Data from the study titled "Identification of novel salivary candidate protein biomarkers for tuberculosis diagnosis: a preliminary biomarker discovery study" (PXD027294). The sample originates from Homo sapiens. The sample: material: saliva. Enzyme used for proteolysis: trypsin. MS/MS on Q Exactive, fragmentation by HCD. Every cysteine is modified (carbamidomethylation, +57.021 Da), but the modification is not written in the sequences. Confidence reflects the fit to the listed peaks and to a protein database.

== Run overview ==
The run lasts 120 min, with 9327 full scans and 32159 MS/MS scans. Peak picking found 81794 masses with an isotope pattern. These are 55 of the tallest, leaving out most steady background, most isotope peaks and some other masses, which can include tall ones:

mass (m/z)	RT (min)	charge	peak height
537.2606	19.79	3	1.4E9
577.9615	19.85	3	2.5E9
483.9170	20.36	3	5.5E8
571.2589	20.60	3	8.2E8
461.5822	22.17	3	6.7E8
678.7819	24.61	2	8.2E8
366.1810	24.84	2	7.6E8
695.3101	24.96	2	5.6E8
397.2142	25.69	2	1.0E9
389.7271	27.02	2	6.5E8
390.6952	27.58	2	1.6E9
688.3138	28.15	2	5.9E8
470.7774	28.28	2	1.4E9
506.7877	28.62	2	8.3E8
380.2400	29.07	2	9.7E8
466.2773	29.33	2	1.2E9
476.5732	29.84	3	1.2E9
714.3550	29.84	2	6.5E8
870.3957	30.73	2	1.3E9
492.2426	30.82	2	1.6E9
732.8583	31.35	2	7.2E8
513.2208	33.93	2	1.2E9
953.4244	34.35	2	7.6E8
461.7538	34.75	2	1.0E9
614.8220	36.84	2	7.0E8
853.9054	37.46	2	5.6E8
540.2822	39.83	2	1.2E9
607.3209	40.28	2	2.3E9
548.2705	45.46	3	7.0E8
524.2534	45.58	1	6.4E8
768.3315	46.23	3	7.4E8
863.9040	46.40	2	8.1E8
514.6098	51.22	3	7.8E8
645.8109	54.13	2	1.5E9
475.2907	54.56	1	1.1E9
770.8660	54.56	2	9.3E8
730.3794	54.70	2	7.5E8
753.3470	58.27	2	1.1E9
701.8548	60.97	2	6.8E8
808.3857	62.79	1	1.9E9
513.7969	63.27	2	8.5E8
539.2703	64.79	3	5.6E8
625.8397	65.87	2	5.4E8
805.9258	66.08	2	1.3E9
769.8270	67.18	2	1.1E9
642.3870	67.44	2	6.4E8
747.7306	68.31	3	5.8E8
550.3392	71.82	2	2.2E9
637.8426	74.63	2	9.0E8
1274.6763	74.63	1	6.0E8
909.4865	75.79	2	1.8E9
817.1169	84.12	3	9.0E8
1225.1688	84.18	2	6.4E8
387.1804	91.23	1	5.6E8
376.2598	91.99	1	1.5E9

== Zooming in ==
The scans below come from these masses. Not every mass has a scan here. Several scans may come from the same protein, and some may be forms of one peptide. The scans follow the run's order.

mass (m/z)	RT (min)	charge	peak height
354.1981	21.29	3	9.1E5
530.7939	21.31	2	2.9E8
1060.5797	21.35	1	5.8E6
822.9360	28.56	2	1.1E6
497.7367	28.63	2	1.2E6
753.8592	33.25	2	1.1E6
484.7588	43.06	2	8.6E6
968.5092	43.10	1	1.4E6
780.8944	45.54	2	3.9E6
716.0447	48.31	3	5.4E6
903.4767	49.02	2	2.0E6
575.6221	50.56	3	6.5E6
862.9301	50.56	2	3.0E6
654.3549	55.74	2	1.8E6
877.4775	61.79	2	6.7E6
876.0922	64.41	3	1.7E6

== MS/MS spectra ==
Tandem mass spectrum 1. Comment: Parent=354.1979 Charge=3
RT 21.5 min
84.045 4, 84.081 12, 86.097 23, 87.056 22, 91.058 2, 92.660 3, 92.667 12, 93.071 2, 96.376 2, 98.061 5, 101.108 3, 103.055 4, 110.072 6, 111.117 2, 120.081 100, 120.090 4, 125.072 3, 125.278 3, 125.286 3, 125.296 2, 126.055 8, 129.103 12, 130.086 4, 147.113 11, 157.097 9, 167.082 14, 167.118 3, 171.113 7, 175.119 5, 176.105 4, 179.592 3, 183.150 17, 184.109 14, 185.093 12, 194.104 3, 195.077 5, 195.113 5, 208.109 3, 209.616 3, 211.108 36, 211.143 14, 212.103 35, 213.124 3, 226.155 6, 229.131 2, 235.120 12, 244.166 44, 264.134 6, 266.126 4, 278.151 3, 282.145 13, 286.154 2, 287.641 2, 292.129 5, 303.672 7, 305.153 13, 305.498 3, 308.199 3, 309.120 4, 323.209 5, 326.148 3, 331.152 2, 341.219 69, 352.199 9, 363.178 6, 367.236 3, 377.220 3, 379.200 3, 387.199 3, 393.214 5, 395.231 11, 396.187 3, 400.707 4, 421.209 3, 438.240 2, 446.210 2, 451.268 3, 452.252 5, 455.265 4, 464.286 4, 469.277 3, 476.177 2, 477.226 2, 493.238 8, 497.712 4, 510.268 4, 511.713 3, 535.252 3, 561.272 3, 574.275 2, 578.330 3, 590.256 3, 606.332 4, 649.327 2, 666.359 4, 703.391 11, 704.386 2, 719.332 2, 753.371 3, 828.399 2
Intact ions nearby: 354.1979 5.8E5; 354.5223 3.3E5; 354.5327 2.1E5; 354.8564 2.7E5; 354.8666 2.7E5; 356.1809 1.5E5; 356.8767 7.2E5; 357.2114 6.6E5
Fragment matches: {"y1": 147.113, "y2": 244.166, "y3": 341.219, "y3++": 171.113, "y4": 455.265, "y6": 666.359, "b2": 211.143, "b3": 308.199, "b4": 395.231, "b6": 606.332, "y1-H2O": 129.103, "y1-NH3": 130.086, "y2-H2O": 226.155, "y3-H2O": 323.209, "y4-NH3": 438.240, "y6-NH3": 649.327, "b4-H2O": 377.220, "a2": 183.150, "a4": 367.236, "a6": 578.330, "int. PPS-H2O": 264.134, "int. PPS": 282.145, "int. PNN": 326.148, "int. PPSP": 379.200, "int. PSPN": 396.187, "int. PPSPN": 493.238, "imm(K-NH3)": 84.081, "imm(L/I)": 86.097, "imm(N)": 87.056, "imm(K)": 101.108}
Best match: LPPSPNNPPK
Est. probability: 99%
From: Mucin-7 (MUC7, Q8TAX7)

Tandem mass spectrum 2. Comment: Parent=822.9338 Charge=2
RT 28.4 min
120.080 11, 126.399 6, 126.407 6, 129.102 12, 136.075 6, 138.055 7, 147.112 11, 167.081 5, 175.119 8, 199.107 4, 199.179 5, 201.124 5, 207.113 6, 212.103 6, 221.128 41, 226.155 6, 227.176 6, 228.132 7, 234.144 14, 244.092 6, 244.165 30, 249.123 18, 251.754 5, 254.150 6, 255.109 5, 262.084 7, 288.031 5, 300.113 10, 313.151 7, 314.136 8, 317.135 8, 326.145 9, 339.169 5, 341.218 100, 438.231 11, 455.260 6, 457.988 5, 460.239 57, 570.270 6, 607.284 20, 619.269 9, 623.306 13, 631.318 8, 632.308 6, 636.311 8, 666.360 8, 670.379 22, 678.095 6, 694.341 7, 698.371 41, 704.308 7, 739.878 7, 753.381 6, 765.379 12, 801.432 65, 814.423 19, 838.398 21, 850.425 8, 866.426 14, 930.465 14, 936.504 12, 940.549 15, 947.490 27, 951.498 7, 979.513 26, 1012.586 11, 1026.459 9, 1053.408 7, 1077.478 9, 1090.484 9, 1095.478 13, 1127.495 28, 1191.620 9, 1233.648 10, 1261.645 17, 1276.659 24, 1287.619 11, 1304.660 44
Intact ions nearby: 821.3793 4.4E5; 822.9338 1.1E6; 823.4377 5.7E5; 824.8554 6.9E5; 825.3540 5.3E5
Compared with scan 1, the neutral mass is about 584.28 Da heavier. Shared peaks include that scan's y1, y2, y3, y4 and y6. Moved by the same mass: that scan's b4 to 979.513 (b8 here).
Fragment matches: {"y1": 147.112, "y2": 244.165, "y3": 341.218, "y4": 455.260, "y6": 666.360, "y7": 753.381, "y8": 850.425, "y9": 947.490, "b2": 317.135, "b5": 698.371, "b8": 979.513, "b11": 1304.660, "y1-H2O": 129.102, "y2-H2O": 226.155, "y4-NH3": 438.231, "y9-NH3": 930.465, "b2-NH3": 300.113, "b11-NH3": 1287.619, "a5": 670.379, "a11": 1276.659, "parent-NH3++": 814.423, "int. PNN": 326.145, "int. PPSPNN": 607.284}
Best match: CRPK[Carbamyl]LPPSPNNPPK
Est. probability: 90%
From: Mucin-7 (MUC7, Q8TAX7)

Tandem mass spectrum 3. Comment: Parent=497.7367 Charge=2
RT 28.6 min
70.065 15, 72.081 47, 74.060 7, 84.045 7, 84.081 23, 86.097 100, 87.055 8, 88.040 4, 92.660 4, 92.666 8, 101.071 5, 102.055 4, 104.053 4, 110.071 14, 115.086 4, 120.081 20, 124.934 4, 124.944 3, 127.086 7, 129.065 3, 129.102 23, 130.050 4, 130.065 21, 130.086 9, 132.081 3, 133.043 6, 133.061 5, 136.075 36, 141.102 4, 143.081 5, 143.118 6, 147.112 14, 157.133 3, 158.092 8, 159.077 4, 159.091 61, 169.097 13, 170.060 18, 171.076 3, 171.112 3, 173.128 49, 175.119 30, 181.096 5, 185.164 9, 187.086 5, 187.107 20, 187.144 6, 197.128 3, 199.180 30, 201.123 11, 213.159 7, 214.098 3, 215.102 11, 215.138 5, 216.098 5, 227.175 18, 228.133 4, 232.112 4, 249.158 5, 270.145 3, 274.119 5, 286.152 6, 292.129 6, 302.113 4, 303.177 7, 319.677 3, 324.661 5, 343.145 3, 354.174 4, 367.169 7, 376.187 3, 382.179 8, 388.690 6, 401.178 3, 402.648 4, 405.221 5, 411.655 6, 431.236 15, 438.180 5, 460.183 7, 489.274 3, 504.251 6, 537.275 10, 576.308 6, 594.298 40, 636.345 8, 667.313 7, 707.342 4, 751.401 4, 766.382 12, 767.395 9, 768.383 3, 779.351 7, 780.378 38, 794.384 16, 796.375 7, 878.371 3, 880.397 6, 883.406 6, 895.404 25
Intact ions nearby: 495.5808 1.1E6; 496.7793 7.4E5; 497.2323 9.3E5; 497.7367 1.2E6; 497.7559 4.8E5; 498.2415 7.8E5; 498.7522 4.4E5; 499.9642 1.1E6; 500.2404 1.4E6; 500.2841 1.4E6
Fragment matches: {"y1": 175.119, "y2": 303.177, "y3": 431.236, "y4": 594.298, "y5": 780.378, "y6": 895.404, "b2": 215.102, "b3": 401.178, "y1-NH3": 158.092, "y2-NH3": 286.152, "y5-NH3++": 382.179, "y6-NH3": 878.371, "a2": 187.107, "imm(V)": 72.081, "imm(Q-NH3)": 84.045, "imm(D)": 88.040, "imm(Q)": 101.071, "imm(Y)": 136.075, "imm(W)": 159.091}
Best match: VDWYQQR
Est. probability: 90%
From: Immunoglobulin lambda variable 9-49 (IGLV9-49, A0A0B4J1Y8)

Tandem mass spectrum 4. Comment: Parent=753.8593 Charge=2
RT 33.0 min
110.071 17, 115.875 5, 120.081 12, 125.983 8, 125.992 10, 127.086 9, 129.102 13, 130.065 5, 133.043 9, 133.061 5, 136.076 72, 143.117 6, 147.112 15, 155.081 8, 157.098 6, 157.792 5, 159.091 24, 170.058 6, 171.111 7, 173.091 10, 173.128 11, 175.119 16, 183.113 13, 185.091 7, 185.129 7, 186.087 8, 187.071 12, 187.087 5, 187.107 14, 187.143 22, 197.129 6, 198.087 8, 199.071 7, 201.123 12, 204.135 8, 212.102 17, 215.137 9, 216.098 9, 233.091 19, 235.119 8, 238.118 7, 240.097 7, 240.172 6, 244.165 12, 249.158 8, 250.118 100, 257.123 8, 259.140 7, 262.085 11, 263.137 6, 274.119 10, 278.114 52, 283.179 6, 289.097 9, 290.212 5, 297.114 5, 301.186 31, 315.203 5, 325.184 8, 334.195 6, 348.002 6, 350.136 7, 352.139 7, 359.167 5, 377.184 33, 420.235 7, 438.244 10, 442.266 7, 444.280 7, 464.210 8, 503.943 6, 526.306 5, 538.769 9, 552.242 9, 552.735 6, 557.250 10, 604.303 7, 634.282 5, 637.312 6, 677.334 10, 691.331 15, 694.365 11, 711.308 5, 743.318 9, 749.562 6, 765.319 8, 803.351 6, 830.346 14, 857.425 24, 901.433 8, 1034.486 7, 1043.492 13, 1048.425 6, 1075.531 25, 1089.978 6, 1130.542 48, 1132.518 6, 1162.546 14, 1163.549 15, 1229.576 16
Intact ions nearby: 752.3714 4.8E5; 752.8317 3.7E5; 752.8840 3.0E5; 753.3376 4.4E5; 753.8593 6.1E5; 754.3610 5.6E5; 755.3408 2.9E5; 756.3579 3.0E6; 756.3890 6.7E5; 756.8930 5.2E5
Fragment matches: {"y1": 147.112, "y2": 204.135, "y3": 301.186, "y4": 438.244, "y6": 694.365, "y7": 857.425, "y8": 1043.492, "y9": 1130.542, "b2": 278.114, "b3": 377.184, "b4": 464.210, "y1-H2O": 129.102, "y2-NH3": 187.107, "y4-H2O": 420.235, "y6-NH3": 677.334, "y9-NH3++": 557.250, "b3-H2O": 359.167, "a2": 250.118, "int. PG-CO": 127.086, "int. PG": 155.081, "int. HP": 235.119, "int. QQ": 257.123, "int. YV": 263.137, "int. SW": 274.119, "imm(H)": 110.071, "imm(Y)": 136.076, "imm(W)": 159.091}
Best match: NYVSWYQQHPGK
Est. probability: 99%
From: Immunoglobulin lambda variable 2-11 (IGLV2-11, P01706) (or a close relative)

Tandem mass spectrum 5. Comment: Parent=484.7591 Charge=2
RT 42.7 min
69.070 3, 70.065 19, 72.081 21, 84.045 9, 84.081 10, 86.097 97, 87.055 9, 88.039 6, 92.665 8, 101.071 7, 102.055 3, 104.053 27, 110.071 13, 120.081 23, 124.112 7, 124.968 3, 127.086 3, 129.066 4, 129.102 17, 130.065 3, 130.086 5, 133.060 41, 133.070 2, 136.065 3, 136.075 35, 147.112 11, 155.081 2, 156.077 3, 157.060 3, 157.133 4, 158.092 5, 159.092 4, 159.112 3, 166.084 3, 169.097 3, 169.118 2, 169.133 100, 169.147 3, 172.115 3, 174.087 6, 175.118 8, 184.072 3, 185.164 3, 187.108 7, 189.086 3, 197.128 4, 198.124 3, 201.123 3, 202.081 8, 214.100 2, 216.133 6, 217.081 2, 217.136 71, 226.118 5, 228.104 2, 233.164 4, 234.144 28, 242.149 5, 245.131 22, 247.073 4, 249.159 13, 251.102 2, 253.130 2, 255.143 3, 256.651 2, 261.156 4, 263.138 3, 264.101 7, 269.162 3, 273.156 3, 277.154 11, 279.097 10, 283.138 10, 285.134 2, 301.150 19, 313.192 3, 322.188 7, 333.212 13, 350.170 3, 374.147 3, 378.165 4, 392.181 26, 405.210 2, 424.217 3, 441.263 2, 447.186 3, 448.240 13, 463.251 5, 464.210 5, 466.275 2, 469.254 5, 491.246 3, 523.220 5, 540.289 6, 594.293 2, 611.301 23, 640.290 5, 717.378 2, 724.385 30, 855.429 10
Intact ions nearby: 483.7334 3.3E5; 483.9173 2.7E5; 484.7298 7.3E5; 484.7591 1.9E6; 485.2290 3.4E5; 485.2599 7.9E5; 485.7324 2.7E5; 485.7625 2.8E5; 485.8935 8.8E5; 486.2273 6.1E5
Fragment matches: {"y1": 147.112, "y2": 234.144, "y3": 333.212, "y4": 448.240, "y5": 611.301, "y6": 724.385, "y7": 855.429, "b2": 245.131, "y1-H2O": 129.102, "y1-NH3": 130.086, "y2-H2O": 216.133, "a2": 217.136, "int. VS-CO": 159.112, "int. VS-H2O": 169.097, "int. VS": 187.108, "int. IY-CO": 249.159, "int. YD-CO": 251.102, "int. IY": 277.154, "int. YD": 279.097, "int. YDV": 378.165, "int. IYD": 392.181, "int. IYDV": 491.246, "int. MIYD": 523.220, "imm(V)": 72.081, "imm(K-NH3)": 84.081, "imm(L/I)": 86.097, "imm(D)": 88.039, "imm(M)": 104.053, "imm(Y)": 136.075}
Best match: LMIYDVSK
Est. probability: 99%
From: Immunoglobulin lambda variable 2-11 (IGLV2-11, P01706)

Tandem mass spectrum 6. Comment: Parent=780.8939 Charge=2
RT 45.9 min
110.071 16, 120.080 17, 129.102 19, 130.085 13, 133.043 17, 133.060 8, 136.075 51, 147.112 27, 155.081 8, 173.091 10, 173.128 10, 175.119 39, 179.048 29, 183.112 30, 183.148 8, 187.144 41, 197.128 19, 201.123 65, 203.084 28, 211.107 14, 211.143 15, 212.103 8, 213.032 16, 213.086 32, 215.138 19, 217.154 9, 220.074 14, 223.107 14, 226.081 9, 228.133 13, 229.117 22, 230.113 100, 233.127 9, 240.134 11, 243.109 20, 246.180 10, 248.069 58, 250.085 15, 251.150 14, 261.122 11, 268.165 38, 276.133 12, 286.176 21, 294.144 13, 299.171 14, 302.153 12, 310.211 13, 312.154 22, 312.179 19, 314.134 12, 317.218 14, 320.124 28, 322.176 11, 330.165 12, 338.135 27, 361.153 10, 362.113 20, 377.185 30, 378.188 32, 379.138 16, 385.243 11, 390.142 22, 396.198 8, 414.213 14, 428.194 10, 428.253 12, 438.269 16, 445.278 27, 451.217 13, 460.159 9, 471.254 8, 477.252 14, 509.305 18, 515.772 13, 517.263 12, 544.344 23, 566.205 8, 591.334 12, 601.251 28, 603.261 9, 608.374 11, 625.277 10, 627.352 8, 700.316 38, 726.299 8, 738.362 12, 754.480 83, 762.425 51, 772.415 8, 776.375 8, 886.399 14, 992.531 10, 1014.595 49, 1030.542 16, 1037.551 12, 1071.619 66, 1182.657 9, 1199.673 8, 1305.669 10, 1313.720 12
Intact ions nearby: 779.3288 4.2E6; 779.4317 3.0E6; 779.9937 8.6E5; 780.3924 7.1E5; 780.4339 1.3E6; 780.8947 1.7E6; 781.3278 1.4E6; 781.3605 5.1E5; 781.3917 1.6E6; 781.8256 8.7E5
Fragment matches: {"y1": 147.112, "y2": 246.180, "y3": 317.218, "y4": 445.278, "y5": 544.344, "y7": 754.480, "y9": 1014.595, "y10": 1071.619, "y11": 1199.673, "y12": 1313.720, "b2": 248.069, "b3": 362.113, "y1-H2O": 129.102, "y1-NH3": 130.085, "y4-NH3": 428.253, "y11-NH3": 1182.657, "a2": 220.074, "int. VQA": 299.171, "int. PLV": 310.211, "int. PLVQ": 438.269, "int. CNQG": 460.159, "int. PLVQA": 509.305, "int. PLVQAV": 608.374, "imm(C(cam))": 133.043, "imm(Y)": 136.075}
Best match: SCNQGPYPLVQAVK
Est. probability: 99%
From: Chitinase-3-like protein 2 (CHI3L2, Q15782)

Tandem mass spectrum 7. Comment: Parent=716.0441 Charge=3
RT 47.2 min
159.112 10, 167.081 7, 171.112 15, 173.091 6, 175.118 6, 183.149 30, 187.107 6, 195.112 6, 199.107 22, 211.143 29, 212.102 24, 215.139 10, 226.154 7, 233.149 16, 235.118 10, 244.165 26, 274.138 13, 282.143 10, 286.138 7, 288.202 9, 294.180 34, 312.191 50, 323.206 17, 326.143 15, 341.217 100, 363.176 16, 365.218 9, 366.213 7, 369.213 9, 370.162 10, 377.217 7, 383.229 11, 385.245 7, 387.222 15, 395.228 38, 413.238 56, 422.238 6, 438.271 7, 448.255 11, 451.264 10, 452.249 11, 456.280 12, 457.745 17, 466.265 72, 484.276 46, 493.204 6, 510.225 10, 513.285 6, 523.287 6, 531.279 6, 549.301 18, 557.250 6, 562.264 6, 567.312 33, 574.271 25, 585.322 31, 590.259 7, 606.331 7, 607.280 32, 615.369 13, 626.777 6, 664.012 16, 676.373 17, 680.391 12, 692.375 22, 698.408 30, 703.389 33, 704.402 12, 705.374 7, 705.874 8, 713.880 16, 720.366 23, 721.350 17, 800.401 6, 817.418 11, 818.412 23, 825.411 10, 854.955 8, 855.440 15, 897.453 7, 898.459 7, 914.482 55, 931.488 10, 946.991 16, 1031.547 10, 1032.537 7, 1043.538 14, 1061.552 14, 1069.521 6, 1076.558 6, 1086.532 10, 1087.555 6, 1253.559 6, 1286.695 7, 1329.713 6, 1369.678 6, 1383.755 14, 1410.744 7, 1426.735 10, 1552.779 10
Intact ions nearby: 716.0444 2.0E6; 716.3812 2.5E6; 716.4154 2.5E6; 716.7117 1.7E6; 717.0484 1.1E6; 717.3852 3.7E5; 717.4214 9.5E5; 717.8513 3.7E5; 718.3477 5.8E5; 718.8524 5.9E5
Fragment matches: no assignments
Best match: unidentified

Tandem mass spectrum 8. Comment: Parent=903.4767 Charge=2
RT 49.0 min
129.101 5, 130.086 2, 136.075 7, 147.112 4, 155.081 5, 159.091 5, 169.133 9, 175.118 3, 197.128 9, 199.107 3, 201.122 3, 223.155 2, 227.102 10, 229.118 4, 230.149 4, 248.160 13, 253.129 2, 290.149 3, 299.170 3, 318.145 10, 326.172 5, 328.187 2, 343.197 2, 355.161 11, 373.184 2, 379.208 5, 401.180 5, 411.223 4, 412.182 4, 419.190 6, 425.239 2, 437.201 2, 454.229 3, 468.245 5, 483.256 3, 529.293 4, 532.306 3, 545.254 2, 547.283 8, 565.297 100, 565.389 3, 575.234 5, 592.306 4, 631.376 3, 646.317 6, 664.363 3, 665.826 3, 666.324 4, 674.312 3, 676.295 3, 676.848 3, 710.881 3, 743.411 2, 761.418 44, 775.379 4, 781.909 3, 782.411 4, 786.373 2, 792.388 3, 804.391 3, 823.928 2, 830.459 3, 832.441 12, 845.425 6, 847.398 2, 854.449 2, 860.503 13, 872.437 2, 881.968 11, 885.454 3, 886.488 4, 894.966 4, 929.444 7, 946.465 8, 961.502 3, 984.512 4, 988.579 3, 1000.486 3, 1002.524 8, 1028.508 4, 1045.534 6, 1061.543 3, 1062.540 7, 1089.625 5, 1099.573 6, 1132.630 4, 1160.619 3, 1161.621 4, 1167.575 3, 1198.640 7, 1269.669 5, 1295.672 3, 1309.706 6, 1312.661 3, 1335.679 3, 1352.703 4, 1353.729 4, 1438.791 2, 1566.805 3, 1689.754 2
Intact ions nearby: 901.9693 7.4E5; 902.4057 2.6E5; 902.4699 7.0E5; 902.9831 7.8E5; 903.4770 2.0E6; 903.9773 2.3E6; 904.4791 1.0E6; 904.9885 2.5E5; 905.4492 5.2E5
Fragment matches: {"y1": 147.112, "y2": 248.160, "y3": 411.223, "y4": 468.245, "y5": 565.297, "y6": 664.363, "y7": 761.418, "y10": 1132.630, "y12": 1352.703, "b2": 197.128, "b3": 326.172, "b4": 454.229, "b6": 674.312, "b8": 946.465, "b9": 1045.534, "y1-H2O": 129.101, "y1-NH3": 130.086, "y2-H2O": 230.149, "y5-H2O": 547.283, "y7-H2O": 743.411, "y12-NH3": 1335.679, "y15-NH3++": 845.425, "b4-NH3": 437.201, "b8-NH3": 929.444, "b9-NH3": 1028.508, "a2": 169.133, "a6": 646.317, "parent-NH3++": 894.966, "int. PG": 155.081, "int. PE-CO": 199.107, "int. PE": 227.102, "int. PGY": 318.145, "int. PEQ": 355.161, "int. PEQG": 412.182, "int. PGYT": 419.190, "int. PEQGYT": 676.295, "imm(Y)": 136.075}
Best match: VPEQGYTK[Carbamyl]VPVPGYTK
Est. probability: 75%
From: Small proline-rich protein 3 (SPRR3, Q9UBC9), if the peptide is right

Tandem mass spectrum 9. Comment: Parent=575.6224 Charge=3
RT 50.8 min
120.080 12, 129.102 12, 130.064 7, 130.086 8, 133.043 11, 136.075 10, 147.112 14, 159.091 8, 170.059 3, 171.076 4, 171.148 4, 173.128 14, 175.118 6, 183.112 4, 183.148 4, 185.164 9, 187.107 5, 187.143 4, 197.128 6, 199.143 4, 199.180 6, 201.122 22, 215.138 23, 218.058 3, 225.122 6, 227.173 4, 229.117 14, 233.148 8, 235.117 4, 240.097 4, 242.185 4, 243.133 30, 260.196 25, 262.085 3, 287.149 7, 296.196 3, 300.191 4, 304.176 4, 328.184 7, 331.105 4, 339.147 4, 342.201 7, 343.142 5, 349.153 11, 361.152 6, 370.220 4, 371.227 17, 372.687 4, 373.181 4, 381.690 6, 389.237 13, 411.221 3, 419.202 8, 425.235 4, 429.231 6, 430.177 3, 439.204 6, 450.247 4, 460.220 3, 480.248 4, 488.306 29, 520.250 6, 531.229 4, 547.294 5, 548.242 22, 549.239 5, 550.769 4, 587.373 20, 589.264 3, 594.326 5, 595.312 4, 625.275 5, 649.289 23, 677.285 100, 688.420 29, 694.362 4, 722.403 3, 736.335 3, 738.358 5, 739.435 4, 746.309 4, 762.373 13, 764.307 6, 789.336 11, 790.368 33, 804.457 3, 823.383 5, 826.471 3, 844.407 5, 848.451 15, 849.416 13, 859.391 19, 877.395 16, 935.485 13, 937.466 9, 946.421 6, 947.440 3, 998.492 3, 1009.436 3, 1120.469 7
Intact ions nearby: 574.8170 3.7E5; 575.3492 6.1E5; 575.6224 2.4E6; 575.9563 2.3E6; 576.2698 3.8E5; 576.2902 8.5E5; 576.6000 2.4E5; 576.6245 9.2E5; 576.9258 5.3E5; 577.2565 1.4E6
Fragment matches: {"y1": 147.112, "y2": 260.196, "y3": 389.237, "y4": 488.306, "y5": 587.373, "y6": 688.420, "y7": 848.451, "y8": 935.485, "b2": 304.176, "b3": 419.202, "b4": 548.242, "b5": 677.285, "b5++": 339.147, "b6": 790.368, "b7": 877.395, "b7++": 439.204, "y1-H2O": 129.102, "y1-NH3": 130.086, "y2-H2O": 242.185, "y3-H2O": 371.227, "b2-NH3": 287.149, "b7-H2O": 859.391, "b9-H2O": 1120.469, "a4": 520.250, "a5": 649.289, "a6": 762.373, "int. VV-CO": 171.148, "int. LS-CO": 173.128, "int. LS-H2O": 183.112, "int. VV": 199.143, "int. LS": 201.122, "int. EL-CO": 215.138, "int. EL-H2O": 225.122, "int. VE": 229.117, "int. EL": 243.133, "int. CT": 262.085, "int. TVV": 300.191, "int. VVE": 328.184, "int. VEL": 342.201, "int. LSC-H2O": 343.142, "int. LSC": 361.152, "int. TVVE": 429.231, "int. CTVV": 460.220, "imm(F)": 120.080, "imm(C(cam))": 133.043}
Best match: FRDEELSCTVVELK
Est. probability: 99%
From: Alpha-1-antichymotrypsin (SERPINA3, P01011)

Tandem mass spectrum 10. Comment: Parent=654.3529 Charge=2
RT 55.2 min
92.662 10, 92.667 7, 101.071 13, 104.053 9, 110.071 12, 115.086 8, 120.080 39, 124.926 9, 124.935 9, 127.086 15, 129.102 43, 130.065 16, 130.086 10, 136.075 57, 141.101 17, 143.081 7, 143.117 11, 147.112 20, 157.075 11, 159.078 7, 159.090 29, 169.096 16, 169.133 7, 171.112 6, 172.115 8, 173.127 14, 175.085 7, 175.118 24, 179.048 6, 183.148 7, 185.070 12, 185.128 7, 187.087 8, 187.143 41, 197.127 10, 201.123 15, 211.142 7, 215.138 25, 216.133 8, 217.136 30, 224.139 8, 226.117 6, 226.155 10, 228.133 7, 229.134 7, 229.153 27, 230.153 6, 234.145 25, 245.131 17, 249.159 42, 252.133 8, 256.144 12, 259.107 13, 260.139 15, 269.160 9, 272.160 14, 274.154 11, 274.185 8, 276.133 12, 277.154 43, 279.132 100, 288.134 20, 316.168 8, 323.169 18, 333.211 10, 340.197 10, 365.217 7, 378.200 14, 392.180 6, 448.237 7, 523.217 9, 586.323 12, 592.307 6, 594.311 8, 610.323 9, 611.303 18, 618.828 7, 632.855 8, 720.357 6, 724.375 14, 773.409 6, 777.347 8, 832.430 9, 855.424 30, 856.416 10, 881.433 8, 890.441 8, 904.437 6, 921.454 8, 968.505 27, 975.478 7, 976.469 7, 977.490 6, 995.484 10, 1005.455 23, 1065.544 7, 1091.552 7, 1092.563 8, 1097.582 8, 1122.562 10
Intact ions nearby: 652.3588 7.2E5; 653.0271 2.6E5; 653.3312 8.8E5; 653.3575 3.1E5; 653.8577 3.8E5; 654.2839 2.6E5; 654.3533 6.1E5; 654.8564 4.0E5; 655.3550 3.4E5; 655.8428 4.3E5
Against scan 5, this peptide measures about 339.19 Da heavier. Recurring here: scan 5's y1, y2, y3, y4, y5, y6 and y7.
Fragment matches: {"y1": 147.112, "y2": 234.145, "y3": 333.211, "y4": 448.237, "y5": 611.303, "y6": 724.375, "y7": 855.424, "y8": 968.505, "y10++": 618.828, "b2": 169.096, "b3": 340.197, "y1-H2O": 129.102, "y1-NH3": 130.086, "y2-H2O": 216.133, "y10-NH3++": 610.323, "b3-NH3": 323.169, "a2": 141.101, "int. IYD": 392.180, "int. MIYD": 523.217, "imm(M)": 104.053, "imm(Y)": 136.075}
Best match: APK[Carbamyl]LMIYDVSK
Est. probability: 90%
From: Immunoglobulin lambda variable 2-11 (IGLV2-11, P01706)

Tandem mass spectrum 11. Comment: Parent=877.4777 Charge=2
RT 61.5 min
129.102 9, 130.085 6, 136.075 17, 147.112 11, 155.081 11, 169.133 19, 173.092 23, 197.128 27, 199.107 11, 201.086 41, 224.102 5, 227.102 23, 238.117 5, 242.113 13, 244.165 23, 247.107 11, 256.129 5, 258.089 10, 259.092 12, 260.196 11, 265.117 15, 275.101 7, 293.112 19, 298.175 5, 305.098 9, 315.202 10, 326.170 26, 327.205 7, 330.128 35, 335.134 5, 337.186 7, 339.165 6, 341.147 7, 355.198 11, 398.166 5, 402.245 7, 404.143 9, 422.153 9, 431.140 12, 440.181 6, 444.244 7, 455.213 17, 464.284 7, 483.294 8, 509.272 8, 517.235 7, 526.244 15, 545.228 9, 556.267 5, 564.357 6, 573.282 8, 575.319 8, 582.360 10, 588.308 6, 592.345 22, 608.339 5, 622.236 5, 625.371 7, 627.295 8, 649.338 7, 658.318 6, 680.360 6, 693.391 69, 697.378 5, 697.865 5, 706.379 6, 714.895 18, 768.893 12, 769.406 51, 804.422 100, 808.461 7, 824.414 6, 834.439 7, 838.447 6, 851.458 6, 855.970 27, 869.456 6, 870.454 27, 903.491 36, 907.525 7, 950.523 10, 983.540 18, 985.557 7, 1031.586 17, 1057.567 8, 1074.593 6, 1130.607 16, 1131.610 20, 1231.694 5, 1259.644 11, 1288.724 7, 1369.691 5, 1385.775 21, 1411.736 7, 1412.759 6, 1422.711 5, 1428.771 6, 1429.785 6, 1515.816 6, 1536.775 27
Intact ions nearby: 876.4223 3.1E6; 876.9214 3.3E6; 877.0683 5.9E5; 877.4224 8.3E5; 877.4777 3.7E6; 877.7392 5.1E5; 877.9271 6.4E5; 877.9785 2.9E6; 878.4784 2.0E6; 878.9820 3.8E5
Fragment matches: no assignments
Best match: no reliable match

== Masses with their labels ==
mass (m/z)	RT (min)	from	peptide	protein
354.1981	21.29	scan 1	LPPSPNNPPK	MUC7
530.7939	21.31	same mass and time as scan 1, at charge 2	LPPSPNNPPK	MUC7
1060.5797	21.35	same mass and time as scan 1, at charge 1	LPPSPNNPPK	MUC7
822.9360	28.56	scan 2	CRPK[Carbamyl]LPPSPNNPPK	MUC7
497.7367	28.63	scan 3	VDWYQQR	IGLV9-49
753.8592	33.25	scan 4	NYVSWYQQHPGK	IGLV2-11 (or a close relative)
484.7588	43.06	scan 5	LMIYDVSK	IGLV2-11
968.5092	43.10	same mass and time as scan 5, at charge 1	LMIYDVSK	IGLV2-11
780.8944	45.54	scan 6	SCNQGPYPLVQAVK	CHI3L2
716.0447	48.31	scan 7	unknown	-
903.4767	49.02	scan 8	VPEQGYTK[Carbamyl]VPVPGYTK (uncertain)	SPRR3, if the peptide is right
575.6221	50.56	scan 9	FRDEELSCTVVELK	SERPINA3
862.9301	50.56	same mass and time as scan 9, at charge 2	FRDEELSCTVVELK	SERPINA3
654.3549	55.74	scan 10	APK[Carbamyl]LMIYDVSK	IGLV2-11
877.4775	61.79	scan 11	unknown	-
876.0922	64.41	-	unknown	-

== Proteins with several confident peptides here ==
- Scans 1 and 2: 2 peptides of Mucin-7 (MUC7, Q8TAX7). These scans cover residues 70-83 of its 377 residues.
- Scans 4, 5 and 10: 3 peptides of Immunoglobulin lambda variable 2-11 (IGLV2-11, P01706). These scans cover residues 52-74 of its 119 residues. 1 of the peptides could also come from a close relative.